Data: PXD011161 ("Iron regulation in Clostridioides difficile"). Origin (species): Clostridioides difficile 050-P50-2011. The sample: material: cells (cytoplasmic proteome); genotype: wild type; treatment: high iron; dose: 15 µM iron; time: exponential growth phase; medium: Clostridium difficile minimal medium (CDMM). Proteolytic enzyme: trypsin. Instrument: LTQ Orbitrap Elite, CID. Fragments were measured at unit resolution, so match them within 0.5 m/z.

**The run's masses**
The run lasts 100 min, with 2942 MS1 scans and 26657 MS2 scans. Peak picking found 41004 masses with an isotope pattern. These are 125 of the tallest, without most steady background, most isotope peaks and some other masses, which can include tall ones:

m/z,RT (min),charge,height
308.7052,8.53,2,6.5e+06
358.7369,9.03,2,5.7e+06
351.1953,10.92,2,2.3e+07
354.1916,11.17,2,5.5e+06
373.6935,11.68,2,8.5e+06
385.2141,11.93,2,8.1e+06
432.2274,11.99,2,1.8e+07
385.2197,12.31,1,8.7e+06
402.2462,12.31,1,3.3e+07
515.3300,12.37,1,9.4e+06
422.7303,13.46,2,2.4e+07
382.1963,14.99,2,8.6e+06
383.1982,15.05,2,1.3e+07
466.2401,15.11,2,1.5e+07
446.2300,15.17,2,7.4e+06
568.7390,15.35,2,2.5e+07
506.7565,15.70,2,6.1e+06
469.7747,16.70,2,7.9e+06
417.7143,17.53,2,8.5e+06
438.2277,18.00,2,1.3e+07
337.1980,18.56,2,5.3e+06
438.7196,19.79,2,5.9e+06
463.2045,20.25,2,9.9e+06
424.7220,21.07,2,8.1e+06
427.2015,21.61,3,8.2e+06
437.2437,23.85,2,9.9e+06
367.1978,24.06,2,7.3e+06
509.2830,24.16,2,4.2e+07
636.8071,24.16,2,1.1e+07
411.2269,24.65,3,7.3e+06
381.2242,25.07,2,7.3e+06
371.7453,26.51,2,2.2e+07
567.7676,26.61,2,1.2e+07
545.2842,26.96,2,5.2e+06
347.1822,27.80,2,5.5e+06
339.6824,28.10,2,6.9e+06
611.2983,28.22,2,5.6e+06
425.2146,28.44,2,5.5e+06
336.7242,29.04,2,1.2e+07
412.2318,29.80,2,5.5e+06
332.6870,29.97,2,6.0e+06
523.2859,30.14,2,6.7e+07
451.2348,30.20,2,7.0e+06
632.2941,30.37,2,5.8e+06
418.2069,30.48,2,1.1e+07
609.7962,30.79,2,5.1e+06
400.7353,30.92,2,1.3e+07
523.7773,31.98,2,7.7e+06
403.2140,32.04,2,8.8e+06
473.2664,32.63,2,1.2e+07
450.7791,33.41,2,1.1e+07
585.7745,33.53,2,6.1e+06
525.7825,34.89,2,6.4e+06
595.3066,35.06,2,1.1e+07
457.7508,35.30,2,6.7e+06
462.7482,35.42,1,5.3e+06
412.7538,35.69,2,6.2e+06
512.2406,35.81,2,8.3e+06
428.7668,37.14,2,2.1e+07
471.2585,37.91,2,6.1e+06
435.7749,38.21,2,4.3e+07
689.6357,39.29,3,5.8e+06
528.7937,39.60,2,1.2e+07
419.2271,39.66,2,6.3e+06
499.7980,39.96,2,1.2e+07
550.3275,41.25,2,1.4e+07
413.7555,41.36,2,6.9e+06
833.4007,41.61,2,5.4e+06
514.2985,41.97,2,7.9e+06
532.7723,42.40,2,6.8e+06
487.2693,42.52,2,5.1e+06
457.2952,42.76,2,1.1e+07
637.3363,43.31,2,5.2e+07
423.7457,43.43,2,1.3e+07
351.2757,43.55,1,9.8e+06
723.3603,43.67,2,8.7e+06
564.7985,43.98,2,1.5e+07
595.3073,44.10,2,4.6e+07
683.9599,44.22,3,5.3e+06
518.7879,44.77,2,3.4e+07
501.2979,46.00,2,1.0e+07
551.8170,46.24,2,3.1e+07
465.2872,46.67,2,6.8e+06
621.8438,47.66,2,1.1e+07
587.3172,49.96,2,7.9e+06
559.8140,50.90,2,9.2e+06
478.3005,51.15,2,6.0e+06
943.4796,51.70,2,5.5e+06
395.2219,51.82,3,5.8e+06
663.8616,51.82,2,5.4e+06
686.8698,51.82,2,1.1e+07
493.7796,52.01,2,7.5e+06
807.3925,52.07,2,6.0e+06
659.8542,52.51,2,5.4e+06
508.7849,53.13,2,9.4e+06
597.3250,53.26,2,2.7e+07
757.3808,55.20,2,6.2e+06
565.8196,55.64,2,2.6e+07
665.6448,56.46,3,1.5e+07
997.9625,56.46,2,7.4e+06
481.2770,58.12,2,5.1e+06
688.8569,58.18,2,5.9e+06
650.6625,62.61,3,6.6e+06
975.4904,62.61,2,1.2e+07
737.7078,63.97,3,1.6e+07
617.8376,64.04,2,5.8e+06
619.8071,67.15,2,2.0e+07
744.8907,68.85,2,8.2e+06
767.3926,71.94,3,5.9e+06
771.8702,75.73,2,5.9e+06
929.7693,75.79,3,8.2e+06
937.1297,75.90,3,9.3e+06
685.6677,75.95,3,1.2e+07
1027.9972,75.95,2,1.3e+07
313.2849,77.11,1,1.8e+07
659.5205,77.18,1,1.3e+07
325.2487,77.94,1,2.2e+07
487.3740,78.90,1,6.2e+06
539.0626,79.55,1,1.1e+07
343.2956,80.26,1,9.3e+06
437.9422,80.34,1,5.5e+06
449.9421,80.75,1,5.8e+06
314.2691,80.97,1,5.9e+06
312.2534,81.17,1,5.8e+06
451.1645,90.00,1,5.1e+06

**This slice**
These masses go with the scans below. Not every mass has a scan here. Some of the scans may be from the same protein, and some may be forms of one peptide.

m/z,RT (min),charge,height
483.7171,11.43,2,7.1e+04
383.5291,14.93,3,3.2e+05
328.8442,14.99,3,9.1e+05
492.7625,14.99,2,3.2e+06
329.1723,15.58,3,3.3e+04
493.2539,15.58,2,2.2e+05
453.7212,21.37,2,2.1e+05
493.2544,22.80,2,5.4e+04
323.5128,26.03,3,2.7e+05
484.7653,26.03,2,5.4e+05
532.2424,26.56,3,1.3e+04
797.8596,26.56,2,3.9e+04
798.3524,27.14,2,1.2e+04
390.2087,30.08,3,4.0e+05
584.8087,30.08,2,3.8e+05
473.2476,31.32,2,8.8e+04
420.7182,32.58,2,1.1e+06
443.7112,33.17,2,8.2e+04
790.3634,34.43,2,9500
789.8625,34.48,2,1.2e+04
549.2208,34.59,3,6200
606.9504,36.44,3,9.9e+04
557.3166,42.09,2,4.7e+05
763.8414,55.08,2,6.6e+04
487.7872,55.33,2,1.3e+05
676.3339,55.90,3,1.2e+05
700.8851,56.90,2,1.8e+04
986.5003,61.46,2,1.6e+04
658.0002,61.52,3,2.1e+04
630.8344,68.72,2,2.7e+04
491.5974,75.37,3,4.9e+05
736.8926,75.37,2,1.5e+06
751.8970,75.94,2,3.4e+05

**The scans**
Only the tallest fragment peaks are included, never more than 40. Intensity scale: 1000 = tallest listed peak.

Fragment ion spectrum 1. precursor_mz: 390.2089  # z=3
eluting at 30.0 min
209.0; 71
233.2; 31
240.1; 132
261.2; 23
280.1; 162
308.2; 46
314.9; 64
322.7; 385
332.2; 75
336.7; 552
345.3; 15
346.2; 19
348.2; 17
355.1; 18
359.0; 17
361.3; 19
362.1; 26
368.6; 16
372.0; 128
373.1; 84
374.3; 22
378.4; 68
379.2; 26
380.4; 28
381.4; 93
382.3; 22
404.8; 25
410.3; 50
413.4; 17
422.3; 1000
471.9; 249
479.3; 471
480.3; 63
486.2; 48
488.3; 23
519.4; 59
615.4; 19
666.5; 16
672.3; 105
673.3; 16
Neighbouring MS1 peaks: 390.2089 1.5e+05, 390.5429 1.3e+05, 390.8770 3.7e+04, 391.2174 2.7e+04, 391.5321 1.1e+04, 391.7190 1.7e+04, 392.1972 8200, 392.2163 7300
Plausible peptides:
- EPVAHGVFANK (high)
Source protein: Sporulation membrane protein SpoIIIJ (oxaA1, A0AAX3GZL0)
Explained peaks: 422.3 y8(2+), 336.7 b7-H2O(2+), 479.3 y4, 471.9 y9(2+), 240.1 y4(2+), 672.3 b7-H2O, 332.2 y3, 209.0 b2-H2O, 480.3 y4 13C, 308.2 b3-H2O, 261.2 y2, 673.3 b7-H2O 13C

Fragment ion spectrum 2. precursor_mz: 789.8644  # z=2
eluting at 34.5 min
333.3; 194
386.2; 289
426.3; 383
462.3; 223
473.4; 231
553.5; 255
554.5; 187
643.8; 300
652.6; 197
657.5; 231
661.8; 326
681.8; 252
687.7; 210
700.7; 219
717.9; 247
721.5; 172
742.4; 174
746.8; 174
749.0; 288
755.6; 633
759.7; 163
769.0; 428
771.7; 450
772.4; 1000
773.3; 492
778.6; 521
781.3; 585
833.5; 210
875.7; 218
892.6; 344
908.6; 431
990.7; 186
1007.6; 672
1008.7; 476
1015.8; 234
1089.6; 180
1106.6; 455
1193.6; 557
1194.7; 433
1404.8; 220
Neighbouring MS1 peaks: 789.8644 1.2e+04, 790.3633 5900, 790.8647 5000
Plausible peptides:
- SGIQSVDNGQMEASR (high)
Source protein: ABC transporter aminoacid-family permease (artQ_1, A0A031WFA8)
Explained peaks: 1007.6 y9, 781.3 prec-H2O(2+), 1193.6 y11, 778.6 y7, 1008.7 y9 13C, 1106.6 y10, 1194.7 y11 13C, 892.6 y8, 661.8 y12(2+), 386.2 b4, 717.9 y13(2+), 473.4 b5, 462.3 y4, 1404.8 b14, 687.7 b7, 652.6 y12-H2O(2+), 333.3 y3, 1089.6 y10-NH3 or a11, 746.8 y14(2+), 721.5 y6

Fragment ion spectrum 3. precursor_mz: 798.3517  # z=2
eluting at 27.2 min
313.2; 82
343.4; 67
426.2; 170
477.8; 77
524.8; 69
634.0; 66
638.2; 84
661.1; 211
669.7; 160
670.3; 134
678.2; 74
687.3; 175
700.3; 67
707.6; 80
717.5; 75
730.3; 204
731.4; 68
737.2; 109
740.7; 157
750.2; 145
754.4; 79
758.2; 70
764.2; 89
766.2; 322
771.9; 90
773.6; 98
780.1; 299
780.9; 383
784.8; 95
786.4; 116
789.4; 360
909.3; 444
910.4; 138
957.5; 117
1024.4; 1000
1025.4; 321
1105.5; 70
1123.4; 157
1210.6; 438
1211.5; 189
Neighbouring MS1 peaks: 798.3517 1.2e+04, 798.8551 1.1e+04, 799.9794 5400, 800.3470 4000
Against scan 2, the neutral mass is about 16.97 Da heavier. The peaks in common include that scan's b7. Moved by the same mass: that scan's y8 to 909.3, y9 to 1024.4, y10 to 1123.4, y11 to 1210.6.
Plausible peptides:
- SGIQSVDN[Deamidated]GQM[Oxidation]EASR (fairly high)
Source protein: ABC transporter aminoacid-family permease (artQ_1, A0A031WFA8)
Explained peaks: 1024.4 y9, 909.3 y8, 1210.6 y11, 789.4 prec-H2O(2+), 1025.4 y9 13C, 1211.5 y11 13C, 687.3 b7, 669.7 y12(2+), 1123.4 y10, 910.4 y8 13C, 737.2 y6, 1105.5 y10-H2O

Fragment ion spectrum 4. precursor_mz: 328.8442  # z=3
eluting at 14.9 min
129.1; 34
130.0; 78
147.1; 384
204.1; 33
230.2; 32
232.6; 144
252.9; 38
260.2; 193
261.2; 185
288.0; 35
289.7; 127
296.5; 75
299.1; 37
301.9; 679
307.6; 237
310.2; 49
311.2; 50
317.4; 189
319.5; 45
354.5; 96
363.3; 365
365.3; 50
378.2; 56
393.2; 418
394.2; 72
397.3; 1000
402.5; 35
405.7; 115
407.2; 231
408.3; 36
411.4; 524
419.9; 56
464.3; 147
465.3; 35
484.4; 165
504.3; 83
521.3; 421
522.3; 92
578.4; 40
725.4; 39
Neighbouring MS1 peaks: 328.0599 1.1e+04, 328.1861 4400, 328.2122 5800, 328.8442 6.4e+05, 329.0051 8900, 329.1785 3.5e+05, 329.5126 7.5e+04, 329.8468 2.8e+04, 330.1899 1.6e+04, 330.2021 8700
Plausible peptides:
- KTYANM[Oxidation]IK (high)
Source protein: Magnesium-transporting ATPase, P-type 1 (mgtA, Q180M0)
Explained peaks: 521.3 y4, 393.2 b3, 147.1 y1, 363.3 b6(2+), 407.2 y3, 260.2 y2, 464.3 b4, 232.6 b4(2+), 289.7 b5(2+), 522.3 y4 13C, 504.3 y4-NH3, 394.2 b3 13C, 378.2 y6(2+), 365.3 a3, 578.4 b5, 725.4 b6, 408.3 y3 13C, 465.3 b4 13C, 129.1 y1-H2O, 204.1 y3(2+), 230.2 b2

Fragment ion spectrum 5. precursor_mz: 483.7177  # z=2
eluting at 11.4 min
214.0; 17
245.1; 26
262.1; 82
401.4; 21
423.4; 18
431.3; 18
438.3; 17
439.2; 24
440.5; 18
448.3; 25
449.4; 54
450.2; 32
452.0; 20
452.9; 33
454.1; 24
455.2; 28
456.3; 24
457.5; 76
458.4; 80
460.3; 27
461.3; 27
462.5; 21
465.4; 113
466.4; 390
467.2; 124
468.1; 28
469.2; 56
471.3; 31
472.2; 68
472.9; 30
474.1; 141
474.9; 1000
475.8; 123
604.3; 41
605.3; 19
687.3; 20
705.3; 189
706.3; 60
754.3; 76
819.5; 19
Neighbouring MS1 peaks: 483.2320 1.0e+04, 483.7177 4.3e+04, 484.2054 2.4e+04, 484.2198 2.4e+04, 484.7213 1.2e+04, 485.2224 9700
Plausible peptides:
- FNTDNNNK (high)
Source protein: Membrane-associated phosphatase (bcrC, A0AB74Q5U3)
Explained peaks: 474.9 prec-H2O(2+), 705.3 y6, 262.1 b2, 472.2 y4-NH3, 604.3 y5, 471.3 y4-H2O, 460.3 b4-H2O, 605.3 y5 13C

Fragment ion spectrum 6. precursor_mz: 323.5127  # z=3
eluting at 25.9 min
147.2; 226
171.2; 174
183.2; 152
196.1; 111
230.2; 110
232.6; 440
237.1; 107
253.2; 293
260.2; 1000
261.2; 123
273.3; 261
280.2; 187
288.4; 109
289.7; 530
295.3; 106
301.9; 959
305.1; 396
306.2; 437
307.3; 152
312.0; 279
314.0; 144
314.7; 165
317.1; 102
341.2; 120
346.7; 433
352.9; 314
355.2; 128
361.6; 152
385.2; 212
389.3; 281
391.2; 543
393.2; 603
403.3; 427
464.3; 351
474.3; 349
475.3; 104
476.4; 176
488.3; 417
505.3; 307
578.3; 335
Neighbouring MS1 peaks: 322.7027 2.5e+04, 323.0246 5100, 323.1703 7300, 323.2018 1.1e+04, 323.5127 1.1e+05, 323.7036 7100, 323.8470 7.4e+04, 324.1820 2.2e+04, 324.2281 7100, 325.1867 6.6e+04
Against scan 4, the neutral mass is about 15.99 Da lighter. Shared peaks include that scan's b2, b3, b4, b4(2+), b5, b5(2+), y1 and y2. Moved by the same mass, divided by the ion's charge: that scan's b6(2+) to 355.2, y3 to 391.2, y3(2+) to 196.1, y4 to 505.3.
Plausible peptides:
- KTYANMIK (high)
Source protein: Magnesium-transporting ATPase, P-type 1 (mgtA, Q180M0)
Explained peaks: 260.2 y2, 393.2 b3, 391.2 y3, 289.7 b5(2+), 232.6 b4(2+), 464.3 b4, 578.3 b5, 505.3 y4, 253.2 y4(2+), 147.2 y1, 355.2 b6(2+), 196.1 y3(2+), 230.2 b2

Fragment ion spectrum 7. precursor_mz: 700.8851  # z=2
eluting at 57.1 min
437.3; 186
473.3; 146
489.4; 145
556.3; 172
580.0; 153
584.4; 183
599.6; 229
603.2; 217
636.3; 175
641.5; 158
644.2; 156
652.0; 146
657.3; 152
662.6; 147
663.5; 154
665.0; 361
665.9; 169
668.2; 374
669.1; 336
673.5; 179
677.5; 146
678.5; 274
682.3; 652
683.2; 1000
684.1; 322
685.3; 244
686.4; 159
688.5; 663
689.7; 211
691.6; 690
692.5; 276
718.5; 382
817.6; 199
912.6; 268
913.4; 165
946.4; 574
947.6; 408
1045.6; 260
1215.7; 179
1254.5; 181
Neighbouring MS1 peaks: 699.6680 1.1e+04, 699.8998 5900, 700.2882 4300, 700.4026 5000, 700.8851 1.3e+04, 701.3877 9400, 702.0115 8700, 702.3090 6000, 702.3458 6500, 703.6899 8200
Plausible peptides:
- EILVEVDNTIGAK (high)
Source protein: Regulator of the sigma(E) factor (SAMEA1710456_03666, A0AAX3H633)
Explained peaks: 691.6 prec-H2O(2+), 946.4 y9, 947.6 y9 13C, 718.5 y7, 912.6 b8, 1045.6 y10, 817.6 y8, 437.3 b4-H2O, 584.4 b5, 556.3 a5, 580.0 y11(2+), 489.4 y5

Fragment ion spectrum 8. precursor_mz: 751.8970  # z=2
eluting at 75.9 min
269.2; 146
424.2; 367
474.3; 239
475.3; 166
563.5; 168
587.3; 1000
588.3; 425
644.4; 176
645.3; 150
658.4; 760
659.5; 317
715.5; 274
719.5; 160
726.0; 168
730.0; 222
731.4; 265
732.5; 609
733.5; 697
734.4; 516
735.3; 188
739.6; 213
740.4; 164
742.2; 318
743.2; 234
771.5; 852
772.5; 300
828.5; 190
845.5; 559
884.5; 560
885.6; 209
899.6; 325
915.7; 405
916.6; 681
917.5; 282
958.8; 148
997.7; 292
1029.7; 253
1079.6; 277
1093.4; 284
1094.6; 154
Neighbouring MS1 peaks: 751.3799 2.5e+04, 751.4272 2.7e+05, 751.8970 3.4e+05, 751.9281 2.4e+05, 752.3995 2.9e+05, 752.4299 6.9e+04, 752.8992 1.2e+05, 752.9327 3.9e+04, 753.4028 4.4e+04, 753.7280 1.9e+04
Plausible peptides:
- DLM[Oxidation]VLE[Methyl]QGIIEGR (fairly high)
Source protein: Magnesium-transporting ATPase, P-type 1 (mgtA, Q180M0)
Explained peaks: 587.3 y5, 916.6 b8, 915.7 y8, 772.5 y7, 917.5 b8 13C, 731.4 b6, 1029.7 b9, 474.3 y4, 644.4 y6

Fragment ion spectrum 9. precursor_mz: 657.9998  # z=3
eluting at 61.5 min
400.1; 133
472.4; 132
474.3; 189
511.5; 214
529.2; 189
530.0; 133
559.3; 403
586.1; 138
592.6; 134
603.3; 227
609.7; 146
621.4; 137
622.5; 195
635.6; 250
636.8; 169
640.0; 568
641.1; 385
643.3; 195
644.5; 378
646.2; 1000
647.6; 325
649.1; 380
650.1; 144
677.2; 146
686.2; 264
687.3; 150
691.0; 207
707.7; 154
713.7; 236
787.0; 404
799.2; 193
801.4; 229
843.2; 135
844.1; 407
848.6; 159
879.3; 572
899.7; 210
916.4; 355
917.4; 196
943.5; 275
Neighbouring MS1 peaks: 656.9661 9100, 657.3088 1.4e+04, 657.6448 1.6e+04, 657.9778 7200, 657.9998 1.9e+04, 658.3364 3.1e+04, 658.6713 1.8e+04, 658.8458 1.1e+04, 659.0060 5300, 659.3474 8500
Plausible peptides:
- NTAIFNPNAIDNQGDVLR (high)
Source protein: Proline iminopeptidase (PIP), S33 family (CD630_19970, Q187V8)
Explained peaks: 879.3 y16(2+), 787.0 y14(2+), 559.3 y5, 916.4 y8, 943.5 b9, 713.7 y13(2+), 801.4 y7, 899.7 b17(2+), 917.4 y8 13C, 643.3 b12(2+) or b6-H2O, 529.2 b5-H2O or b10(2+), 707.7 b13(2+), 843.2 b16(2+) or y15(2+), 400.1 b4, 472.4 b9(2+)

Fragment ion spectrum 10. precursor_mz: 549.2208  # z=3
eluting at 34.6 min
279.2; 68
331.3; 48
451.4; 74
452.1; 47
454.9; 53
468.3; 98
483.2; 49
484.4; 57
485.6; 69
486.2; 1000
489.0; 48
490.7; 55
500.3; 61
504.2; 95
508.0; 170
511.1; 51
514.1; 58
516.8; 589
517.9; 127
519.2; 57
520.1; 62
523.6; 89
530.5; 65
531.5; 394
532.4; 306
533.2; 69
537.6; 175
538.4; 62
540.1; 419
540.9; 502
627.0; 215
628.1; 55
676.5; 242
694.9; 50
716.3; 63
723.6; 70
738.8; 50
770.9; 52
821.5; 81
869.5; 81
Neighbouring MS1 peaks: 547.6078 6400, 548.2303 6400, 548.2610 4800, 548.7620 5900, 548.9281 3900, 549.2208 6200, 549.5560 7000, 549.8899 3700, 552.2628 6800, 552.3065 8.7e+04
Plausible peptides: no confident match

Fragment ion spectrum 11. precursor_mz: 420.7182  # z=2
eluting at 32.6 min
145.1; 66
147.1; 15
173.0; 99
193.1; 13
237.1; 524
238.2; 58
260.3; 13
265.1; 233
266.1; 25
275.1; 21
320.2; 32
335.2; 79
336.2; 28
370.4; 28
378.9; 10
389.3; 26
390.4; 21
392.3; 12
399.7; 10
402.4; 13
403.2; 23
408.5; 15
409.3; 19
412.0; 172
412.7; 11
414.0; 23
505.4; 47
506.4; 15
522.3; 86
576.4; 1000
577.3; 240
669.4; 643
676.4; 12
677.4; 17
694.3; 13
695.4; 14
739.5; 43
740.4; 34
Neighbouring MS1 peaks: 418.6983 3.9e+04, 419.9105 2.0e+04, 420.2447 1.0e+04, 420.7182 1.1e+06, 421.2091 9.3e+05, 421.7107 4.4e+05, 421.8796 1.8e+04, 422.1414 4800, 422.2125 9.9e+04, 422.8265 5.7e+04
Against scan 6, this peptide measures about 128.09 Da lighter. Recurring here: that scan's y1 and y4. Shifted by that mass: that scan's b3 to 265.1 (b2 here), b4 to 336.2 (b3 here).
Plausible peptides:
- TYANMIK (high)
Source protein: Magnesium-transporting ATPase, P-type 1 (mgtA, Q180M0)
Explained peaks: 576.4 y5, 237.1 a2, 577.3 y5 13C, 265.1 b2, 412.0 prec-H2O(2+), 505.4 y4, 739.5 y6, 370.4 y6(2+), 336.2 b3, 506.4 y4 13C, 147.1 y1, 694.3 b6

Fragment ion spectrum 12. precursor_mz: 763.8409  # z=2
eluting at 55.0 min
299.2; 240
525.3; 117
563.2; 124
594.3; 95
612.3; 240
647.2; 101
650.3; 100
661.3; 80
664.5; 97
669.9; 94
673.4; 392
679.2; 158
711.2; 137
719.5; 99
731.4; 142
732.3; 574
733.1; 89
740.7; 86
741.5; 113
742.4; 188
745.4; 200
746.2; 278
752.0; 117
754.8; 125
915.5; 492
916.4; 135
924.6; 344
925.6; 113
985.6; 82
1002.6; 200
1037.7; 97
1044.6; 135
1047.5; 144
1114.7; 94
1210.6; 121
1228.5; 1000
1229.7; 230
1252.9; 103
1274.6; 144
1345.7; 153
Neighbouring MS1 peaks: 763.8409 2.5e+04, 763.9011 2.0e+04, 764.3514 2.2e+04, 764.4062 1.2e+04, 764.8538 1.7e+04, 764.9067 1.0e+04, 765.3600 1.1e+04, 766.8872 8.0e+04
Plausible peptides:
- NALPSEFGGEGSQAY (high)
Source protein: Protein-export membrane protein SecG (secG, A0A031WJN3)
Explained peaks: 1228.5 y12, 915.5 y9, 612.3 b6, 299.2 b3, 1229.7 y12 13C, 1002.6 b10, 742.4 b7-NH3, 1345.7 b14, 1274.6 b13, 731.4 a7, 711.2 y7, 916.4 y9 13C, 1044.6 y10, 754.8 prec-H2O(2+), 1210.6 y12-H2O, 525.3 y5, 594.3 b6-H2O, 985.6 b10-NH3

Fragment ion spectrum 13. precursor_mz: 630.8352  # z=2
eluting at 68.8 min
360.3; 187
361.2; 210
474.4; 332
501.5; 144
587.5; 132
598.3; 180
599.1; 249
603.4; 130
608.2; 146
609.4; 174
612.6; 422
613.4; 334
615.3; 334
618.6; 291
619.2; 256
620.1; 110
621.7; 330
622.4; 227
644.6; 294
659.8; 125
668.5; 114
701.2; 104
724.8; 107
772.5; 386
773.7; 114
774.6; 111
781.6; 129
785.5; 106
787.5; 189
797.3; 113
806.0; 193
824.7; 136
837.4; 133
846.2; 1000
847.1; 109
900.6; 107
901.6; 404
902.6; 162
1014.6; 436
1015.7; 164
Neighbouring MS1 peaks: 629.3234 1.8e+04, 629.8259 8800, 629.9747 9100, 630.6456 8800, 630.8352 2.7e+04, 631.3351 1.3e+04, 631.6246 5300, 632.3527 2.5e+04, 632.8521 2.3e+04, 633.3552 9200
Relative to scan 8, the neutral mass is about 242.12 Da lighter. Recurring here: scan 8's y4, y5, y6 and y7. Moved by the same mass: that scan's b9 to 787.5 (b7 here).
Plausible peptides:
- M[Oxidation]VLEQGIIEGR (high)
Source protein: Magnesium-transporting ATPase, P-type 1 (mgtA, Q180M0)
Explained peaks: 1014.6 y9, 901.6 y8, 772.5 y7, 474.4 y4, 621.7 prec-H2O(2+), 644.6 y6, 361.2 y3, 787.5 b7, 360.3 b3, 1015.7 y9 13C, 902.6 y8 13C, 587.5 y5, 773.7 y7 13C, 900.6 b8

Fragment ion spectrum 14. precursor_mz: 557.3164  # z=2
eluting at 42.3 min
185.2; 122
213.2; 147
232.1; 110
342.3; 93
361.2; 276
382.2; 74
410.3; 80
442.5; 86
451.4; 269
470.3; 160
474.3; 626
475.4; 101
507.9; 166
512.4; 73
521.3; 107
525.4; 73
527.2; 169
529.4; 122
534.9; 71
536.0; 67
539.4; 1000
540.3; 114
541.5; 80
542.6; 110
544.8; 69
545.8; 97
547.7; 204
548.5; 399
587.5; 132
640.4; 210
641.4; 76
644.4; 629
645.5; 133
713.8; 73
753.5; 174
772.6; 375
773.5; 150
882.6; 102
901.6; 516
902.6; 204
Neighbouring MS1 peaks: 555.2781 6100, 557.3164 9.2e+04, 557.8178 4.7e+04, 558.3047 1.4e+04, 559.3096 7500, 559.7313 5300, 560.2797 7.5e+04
Compared with scan 13, this peptide measures about 147.04 Da lighter. Recurring here: scan 13's y3, y4, y5, y6, y7 and y8. Moved by the same mass: scan 13's b3 to 213.2 (b2 here), b7 to 640.4 (b6 here), b8 to 753.5 (b7 here).
Plausible peptides:
- VLEQGIIEGR (high)
Source protein: Magnesium-transporting ATPase, P-type 1 (mgtA, Q180M0)
Explained peaks: 644.4 y6, 474.3 y4, 901.6 y8, 548.5 prec-H2O(2+), 772.6 y7, 361.2 y3, 451.4 y8(2+), 640.4 b6, 902.6 y8 13C, 753.5 b7, 527.2 b5, 507.9 y9(2+), 470.3 b4, 773.5 y7 13C, 213.2 b2, 645.5 y6 13C, 587.5 y5, 185.2 a2, 232.1 y2, 882.6 b8, 475.4 y4 13C, 342.3 b3, 641.4 b6 13C

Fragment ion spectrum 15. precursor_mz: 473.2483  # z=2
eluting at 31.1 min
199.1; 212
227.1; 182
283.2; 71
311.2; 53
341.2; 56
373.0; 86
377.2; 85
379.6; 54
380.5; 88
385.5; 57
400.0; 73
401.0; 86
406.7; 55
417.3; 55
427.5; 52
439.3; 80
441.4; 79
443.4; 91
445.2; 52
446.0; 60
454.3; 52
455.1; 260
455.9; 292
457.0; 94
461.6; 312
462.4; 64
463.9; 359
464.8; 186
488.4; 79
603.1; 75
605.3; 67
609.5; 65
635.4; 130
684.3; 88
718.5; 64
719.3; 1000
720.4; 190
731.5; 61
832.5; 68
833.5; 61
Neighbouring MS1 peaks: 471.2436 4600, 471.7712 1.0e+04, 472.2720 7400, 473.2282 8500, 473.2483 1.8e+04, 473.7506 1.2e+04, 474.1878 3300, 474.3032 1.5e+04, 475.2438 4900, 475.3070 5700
Plausible peptides: no reliable match

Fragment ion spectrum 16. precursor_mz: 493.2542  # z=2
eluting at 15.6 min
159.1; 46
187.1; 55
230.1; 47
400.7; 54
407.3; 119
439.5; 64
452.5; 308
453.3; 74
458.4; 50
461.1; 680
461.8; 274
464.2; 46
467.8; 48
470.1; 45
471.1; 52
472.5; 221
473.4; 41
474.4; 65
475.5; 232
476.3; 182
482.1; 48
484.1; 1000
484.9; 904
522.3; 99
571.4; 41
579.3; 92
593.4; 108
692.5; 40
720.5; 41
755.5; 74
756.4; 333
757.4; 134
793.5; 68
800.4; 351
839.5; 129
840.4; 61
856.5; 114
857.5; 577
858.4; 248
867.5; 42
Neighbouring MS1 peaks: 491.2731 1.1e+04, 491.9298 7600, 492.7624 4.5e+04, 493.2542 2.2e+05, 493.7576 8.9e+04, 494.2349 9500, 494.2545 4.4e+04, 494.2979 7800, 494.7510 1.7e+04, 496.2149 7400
Relative to scan 4, the neutral mass is about 0.98 Da heavier. Recurring here: scan 4's b2, b4 and y3.
Plausible peptides:
- KTYAN[Deamidated]M[Oxidation]IK (high)
Source protein: Magnesium-transporting ATPase, P-type 1 (mgtA, Q180M0)
Explained peaks: 484.1 prec-H2O(2+), 857.5 y7, 756.4 y6, 858.4 y7 13C, 757.4 y6 13C, 839.5 b7, 407.3 y3, 593.4 y5, 522.3 y4, 579.3 b5, 230.1 b2, 464.2 b4

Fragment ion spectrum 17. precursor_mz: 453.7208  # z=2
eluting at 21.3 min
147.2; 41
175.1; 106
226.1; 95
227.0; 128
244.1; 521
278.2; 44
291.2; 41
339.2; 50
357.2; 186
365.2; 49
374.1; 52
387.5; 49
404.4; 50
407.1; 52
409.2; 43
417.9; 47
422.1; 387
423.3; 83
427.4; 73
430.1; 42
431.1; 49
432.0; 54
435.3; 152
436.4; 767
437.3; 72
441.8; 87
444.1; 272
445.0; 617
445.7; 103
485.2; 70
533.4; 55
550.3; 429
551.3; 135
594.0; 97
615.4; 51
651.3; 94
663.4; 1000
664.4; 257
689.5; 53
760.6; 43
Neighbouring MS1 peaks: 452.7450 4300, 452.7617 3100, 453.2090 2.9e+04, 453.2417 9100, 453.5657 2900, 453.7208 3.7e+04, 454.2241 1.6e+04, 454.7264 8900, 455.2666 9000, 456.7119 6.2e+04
Plausible peptides:
- DQLQGSMK (high)
Source protein: Sporulation membrane protein SpoIIIJ (oxaA1, A0AAX3GZL0)
Explained peaks: 663.4 y6, 445.0 prec-H2O(2+), 244.1 b2, 550.3 y5, 422.1 y4, 664.4 y6 13C, 357.2 b3, 551.3 y5 13C, 227.0 b2-NH3, 226.1 b2-H2O, 423.3 y4 13C, 485.2 b4, 339.2 b3-H2O, 365.2 y3, 278.2 y2, 147.2 y1

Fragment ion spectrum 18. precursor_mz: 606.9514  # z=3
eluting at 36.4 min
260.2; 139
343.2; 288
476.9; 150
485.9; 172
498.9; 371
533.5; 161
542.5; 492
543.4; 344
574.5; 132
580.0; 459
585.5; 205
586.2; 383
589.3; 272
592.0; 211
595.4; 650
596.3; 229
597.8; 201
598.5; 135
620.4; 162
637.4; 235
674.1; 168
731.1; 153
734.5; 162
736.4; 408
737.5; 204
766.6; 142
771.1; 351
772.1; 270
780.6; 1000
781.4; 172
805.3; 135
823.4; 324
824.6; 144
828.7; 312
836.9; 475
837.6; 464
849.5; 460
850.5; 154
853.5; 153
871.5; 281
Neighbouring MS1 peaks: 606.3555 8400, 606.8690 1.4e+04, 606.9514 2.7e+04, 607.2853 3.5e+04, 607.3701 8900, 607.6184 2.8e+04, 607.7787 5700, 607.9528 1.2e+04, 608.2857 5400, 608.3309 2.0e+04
Plausible peptides:
- VGDHVEVSM[Oxidation]DNM[Oxidation]NVLK (high)
Source protein: Regulator of the sigma(E) factor (SAMEA1710456_03666, A0AAX3H633)
Explained peaks: 780.6 b14(2+), 542.5 y9(2+), 836.9 b15(2+), 849.5 y7, 736.4 b7, 498.9 y8(2+), 823.4 b8, 637.4 b6, 737.5 b7 13C, 485.9 b9(2+), 674.1 b12(2+), 620.4 y5, 734.5 y6, 850.5 y7 13C, 731.1 b13(2+), 476.9 b9-H2O(2+), 824.6 b8 13C, 260.2 y2

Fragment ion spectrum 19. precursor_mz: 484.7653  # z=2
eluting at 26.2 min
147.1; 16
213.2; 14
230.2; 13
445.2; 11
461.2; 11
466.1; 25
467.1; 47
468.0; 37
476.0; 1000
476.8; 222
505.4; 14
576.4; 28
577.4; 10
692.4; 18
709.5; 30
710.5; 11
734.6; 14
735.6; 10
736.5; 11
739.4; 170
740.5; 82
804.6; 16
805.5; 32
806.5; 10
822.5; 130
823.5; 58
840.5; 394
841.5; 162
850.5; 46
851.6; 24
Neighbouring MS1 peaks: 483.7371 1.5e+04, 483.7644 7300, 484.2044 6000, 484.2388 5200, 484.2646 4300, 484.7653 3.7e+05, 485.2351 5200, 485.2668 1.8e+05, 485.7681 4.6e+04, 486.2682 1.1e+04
Relative to scan 11, this peptide measures about 128.09 Da heavier. Shared peaks include that scan's y5 and y6. Shifted by that mass: scan 11's b6 to 822.5 (b7 here).
Plausible peptides:
- KTYANMIK (high)
Source protein: Magnesium-transporting ATPase, P-type 1 (mgtA, Q180M0)
Explained peaks: 476.0 prec-H2O(2+), 840.5 y7, 739.4 y6, 841.5 y7 13C, 822.5 b7, 740.5 y6 13C, 805.5 b7-NH3, 709.5 b6, 576.4 y5, 213.2 b2-NH3, 230.2 b2, 710.5 b6 13C, 577.4 y5 13C, 806.5 b7-NH3 13C

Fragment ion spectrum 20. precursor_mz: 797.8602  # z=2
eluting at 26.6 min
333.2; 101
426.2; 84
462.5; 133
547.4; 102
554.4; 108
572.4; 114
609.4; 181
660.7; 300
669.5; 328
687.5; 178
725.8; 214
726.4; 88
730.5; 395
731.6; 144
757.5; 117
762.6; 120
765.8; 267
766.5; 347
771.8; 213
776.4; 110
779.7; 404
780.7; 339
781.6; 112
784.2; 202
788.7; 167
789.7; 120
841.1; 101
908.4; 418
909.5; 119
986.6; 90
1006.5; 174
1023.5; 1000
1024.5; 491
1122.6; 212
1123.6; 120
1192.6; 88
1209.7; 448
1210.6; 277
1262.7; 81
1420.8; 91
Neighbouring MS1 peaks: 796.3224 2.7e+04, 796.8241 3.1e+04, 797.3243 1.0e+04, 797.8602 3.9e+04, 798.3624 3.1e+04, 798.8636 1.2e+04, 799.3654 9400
Relative to scan 2, this peptide measures about 15.99 Da heavier. The peaks in common include scan 2's b7, y3 and y4. Shifted by that mass: that scan's b14 to 1420.8, y8 to 908.4, y9 to 1023.5, y10 to 1122.6, y11 to 1209.7.
Plausible peptides:
- SGIQSVDNGQM[Oxidation]EASR (high)
Source protein: ABC transporter aminoacid-family permease (artQ_1, A0A031WFA8)
Explained peaks: 1023.5 y9, 1024.5 y9 13C, 1209.7 y11, 908.4 y8, 669.5 y12(2+), 1210.6 y11 13C, 1122.6 y10, 609.4 y5, 687.5 b7, 1006.5 y9-NH3, 462.5 y4, 1123.6 y10 13C, 909.5 y8 13C, 572.4 b6, 776.4 y7-H2O, 554.4 b6-H2O, 333.2 y3, 1420.8 b14, 986.6 b10, 1192.6 y11-NH3, 1262.7 b12

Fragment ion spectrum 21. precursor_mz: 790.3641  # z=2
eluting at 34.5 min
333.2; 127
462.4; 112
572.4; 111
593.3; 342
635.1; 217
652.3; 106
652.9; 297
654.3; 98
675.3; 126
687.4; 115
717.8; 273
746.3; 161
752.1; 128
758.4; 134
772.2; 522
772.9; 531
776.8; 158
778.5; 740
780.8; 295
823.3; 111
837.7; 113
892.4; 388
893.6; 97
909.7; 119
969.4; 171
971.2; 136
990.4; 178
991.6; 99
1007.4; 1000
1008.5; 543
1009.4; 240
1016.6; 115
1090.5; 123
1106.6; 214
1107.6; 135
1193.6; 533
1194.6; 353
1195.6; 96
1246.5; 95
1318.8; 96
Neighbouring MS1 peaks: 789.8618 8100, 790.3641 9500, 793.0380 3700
Plausible peptides:
- SGIQSVDNGQMEASR selected as M+1 (high)
Source protein: ABC transporter aminoacid-family permease (artQ_1, A0A031WFA8)
Explained peaks: 1007.4 y9, 778.5 y7, 1008.5 y9 13C, 1193.6 y11, 892.4 y8, 1194.6 y11 13C, 593.3 y5, 780.8 prec-H2O(2+), 717.8 y13(2+), 1106.6 y10, 990.4 y9-NH3, 969.4 b10-NH3, 746.3 y14(2+), 1107.6 y10 13C, 333.2 y3, 687.4 b7, 462.4 y4, 572.4 b6, 652.3 y12-H2O(2+), 991.6 y9-NH3 13C, 893.6 y8 13C, 1246.5 b12

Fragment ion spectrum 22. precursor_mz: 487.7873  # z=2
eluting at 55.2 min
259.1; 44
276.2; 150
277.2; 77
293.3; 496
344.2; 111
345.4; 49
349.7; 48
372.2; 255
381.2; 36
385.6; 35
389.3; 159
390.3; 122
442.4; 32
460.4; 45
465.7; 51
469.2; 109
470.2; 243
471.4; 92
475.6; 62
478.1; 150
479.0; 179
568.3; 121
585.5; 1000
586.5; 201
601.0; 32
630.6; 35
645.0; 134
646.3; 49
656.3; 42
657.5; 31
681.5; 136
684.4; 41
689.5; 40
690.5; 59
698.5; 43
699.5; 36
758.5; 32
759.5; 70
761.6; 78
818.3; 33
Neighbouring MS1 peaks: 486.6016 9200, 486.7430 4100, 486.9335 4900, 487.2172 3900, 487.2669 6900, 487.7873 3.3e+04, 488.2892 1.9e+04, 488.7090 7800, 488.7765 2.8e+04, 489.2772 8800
Plausible peptides:
- EFIPVITR (fairly high)
Source protein: Regulator of the sigma(E) factor (SAMEA1710456_03666, A0AAX3H633)
Explained peaks: 585.5 y5, 293.3 y5(2+), 372.2 b3-H2O or y3-NH3, 586.5 y5 13C, 479.0 prec-H2O(2+), 389.3 y3, 276.2 y2, 681.5 y6-NH3 or b6-H2O, 390.3 b3, 568.3 b5-H2O, 469.2 b4-H2O, 277.2 b2, 698.5 y6

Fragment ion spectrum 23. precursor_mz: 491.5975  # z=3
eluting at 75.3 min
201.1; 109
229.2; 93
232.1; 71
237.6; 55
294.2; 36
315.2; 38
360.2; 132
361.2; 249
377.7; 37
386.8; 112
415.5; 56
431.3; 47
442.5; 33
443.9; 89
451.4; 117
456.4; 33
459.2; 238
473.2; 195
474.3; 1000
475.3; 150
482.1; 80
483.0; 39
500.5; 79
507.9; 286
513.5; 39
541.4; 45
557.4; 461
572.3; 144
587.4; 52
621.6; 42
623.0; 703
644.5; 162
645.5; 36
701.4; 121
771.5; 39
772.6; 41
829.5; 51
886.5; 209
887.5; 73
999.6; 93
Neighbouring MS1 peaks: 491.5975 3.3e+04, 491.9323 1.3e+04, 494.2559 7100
Relative to scan 14, this peptide measures about 359.15 Da heavier. The peaks in common include that scan's y2, y3, y4, y5, y6, y7, y8(2+) and y9(2+). Shifted by that mass: that scan's b2 to 572.3 (b5 here), b3 to 701.4 (b6 here), b4 to 829.5 (b7 here), b5 to 886.5 (b8 here), b6 to 999.6 (b9 here).
Plausible peptides:
- DLMVLEQGIIEGR (high)
Source protein: Magnesium-transporting ATPase, P-type 1 (mgtA, Q180M0)
Explained peaks: 474.3 y4, 623.0 y11(2+), 507.9 y9(2+), 361.2 y3, 459.2 b4, 886.5 b8, 644.5 y6, 475.3 y4 13C, 572.3 b5, 360.2 b3, 701.4 b6, 451.4 y8(2+), 386.8 y7(2+), 201.1 a2, 999.6 b9, 229.2 b2, 443.9 b8(2+), 500.5 b9(2+), 887.5 b8 13C, 232.1 y2, 415.5 b7(2+), 237.6 y4(2+), 587.4 y5, 829.5 b7, 431.3 a4, 621.6 b11(2+), 772.6 y7, 294.2 y5(2+), 645.5 y6 13C, 456.4 y4-H2O

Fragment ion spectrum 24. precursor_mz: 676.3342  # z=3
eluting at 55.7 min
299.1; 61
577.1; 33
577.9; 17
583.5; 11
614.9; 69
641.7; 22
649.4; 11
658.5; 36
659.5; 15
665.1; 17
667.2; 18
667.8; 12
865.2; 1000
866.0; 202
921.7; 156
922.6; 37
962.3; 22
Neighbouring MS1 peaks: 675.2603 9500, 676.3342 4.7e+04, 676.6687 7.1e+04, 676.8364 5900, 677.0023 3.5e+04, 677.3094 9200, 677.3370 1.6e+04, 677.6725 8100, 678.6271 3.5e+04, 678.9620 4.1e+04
Plausible peptides:
- NALPSEFGGEGSQAYFKPK (low)
Source protein: Protein-export membrane protein SecG (secG, A0A031WJN3), if the peptide is right
Explained peaks: 865.2 y16(2+), 921.7 y17(2+), 614.9 y17(3+), 299.1 b3, 577.1 y16(3+)

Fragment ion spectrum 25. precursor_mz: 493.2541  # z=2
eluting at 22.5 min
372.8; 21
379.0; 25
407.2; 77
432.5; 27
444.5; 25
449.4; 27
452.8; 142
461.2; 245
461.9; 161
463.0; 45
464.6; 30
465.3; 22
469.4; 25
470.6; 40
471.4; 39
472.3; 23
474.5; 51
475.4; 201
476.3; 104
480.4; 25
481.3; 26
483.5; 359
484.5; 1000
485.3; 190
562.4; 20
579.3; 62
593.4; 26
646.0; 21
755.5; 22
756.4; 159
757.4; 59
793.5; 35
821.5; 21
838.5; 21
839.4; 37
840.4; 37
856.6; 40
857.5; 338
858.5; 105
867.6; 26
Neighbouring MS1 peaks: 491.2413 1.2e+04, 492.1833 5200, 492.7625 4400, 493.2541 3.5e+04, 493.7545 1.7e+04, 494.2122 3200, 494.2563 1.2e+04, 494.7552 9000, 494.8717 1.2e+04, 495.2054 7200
The same precursor as scan 16, but 7 min later. Recurring here: that scan's b5, y3, y5, y6 and y7.
Plausible peptides:
- KTYAN[Deamidated]M[Oxidation]IK (fairly high)
Source protein: Magnesium-transporting ATPase, P-type 1 (mgtA, Q180M0)
Explained peaks: 484.5 prec-H2O(2+), 857.5 y7, 756.4 y6, 858.5 y7 13C, 407.2 y3, 579.3 b5, 757.4 y6 13C, 840.4 y7-NH3, 593.4 y5

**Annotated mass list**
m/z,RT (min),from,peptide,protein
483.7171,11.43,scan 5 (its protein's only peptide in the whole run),FNTDNNNK,bcrC (rests on one peptide)
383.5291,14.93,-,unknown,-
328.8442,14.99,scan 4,KTYANM[Oxidation]IK,mgtA
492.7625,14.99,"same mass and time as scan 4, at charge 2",KTYANM[Oxidation]IK,mgtA
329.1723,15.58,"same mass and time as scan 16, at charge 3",KTYAN[Deamidated]M[Oxidation]IK,mgtA
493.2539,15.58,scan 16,KTYAN[Deamidated]M[Oxidation]IK,mgtA
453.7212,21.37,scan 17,DQLQGSMK,oxaA1
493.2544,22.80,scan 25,KTYAN[Deamidated]M[Oxidation]IK,mgtA
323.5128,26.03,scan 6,KTYANMIK,mgtA
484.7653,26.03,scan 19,KTYANMIK,mgtA
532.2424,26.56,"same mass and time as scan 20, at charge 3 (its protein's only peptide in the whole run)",SGIQSVDNGQM[Oxidation]EASR,ABC transporter aminoacid-family permease (A0A031WFA8) (rests on one peptide)
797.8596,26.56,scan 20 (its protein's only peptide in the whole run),SGIQSVDNGQM[Oxidation]EASR,ABC transporter aminoacid-family permease (A0A031WFA8) (rests on one peptide)
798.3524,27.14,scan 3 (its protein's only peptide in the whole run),SGIQSVDN[Deamidated]GQM[Oxidation]EASR,ABC transporter aminoacid-family permease (A0A031WFA8) (rests on one peptide)
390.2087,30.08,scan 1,EPVAHGVFANK,oxaA1
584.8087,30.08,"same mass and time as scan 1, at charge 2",EPVAHGVFANK,oxaA1
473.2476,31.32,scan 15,unknown,-
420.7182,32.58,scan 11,TYANMIK,mgtA
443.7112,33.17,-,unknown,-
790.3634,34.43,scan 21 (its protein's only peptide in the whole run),SGIQSVDNGQMEASR selected as M+1,ABC transporter aminoacid-family permease (A0A031WFA8) (rests on one peptide)
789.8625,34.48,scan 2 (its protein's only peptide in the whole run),SGIQSVDNGQMEASR,ABC transporter aminoacid-family permease (A0A031WFA8) (rests on one peptide)
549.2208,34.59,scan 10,unknown,-
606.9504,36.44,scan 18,VGDHVEVSM[Oxidation]DNM[Oxidation]NVLK,Regulator of the sigma(E) factor (A0AAX3H633)
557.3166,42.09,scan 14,VLEQGIIEGR,mgtA
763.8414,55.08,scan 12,NALPSEFGGEGSQAY,secG
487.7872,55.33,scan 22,EFIPVITR,Regulator of the sigma(E) factor (A0AAX3H633)
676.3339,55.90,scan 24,NALPSEFGGEGSQAYFKPK (uncertain),"secG, if the peptide is right"
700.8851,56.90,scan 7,EILVEVDNTIGAK,Regulator of the sigma(E) factor (A0AAX3H633)
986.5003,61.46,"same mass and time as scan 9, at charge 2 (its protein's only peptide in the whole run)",NTAIFNPNAIDNQGDVLR,"Proline iminopeptidase (PIP), S33 family (Q187V8) (rests on one peptide)"
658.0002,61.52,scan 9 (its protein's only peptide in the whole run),NTAIFNPNAIDNQGDVLR,"Proline iminopeptidase (PIP), S33 family (Q187V8) (rests on one peptide)"
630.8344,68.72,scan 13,M[Oxidation]VLEQGIIEGR,mgtA
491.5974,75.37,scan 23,DLMVLEQGIIEGR,mgtA
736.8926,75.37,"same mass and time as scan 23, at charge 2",DLMVLEQGIIEGR,mgtA
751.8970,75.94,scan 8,DLM[Oxidation]VLE[Methyl]QGIIEGR,mgtA

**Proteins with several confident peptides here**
- Scans 1 and 17: 2 peptides of Sporulation membrane protein SpoIIIJ (oxaA1, A0AAX3GZL0). These scans cover residues 110-120 and 162-169 of its 235 residues.
- Scans 4, 6, 8, 11, 13, 14, 16, 19, 23 and 25: 5 peptides of Magnesium-transporting ATPase, P-type 1 (mgtA, Q180M0). These scans cover residues 676-696 of its 921 residues.
- Scans 7, 18 and 22: 3 peptides of Regulator of the sigma(E) factor (SAMEA1710456_03666, A0AAX3H633). These scans cover residues 42-70 and 134-141 of its 146 residues.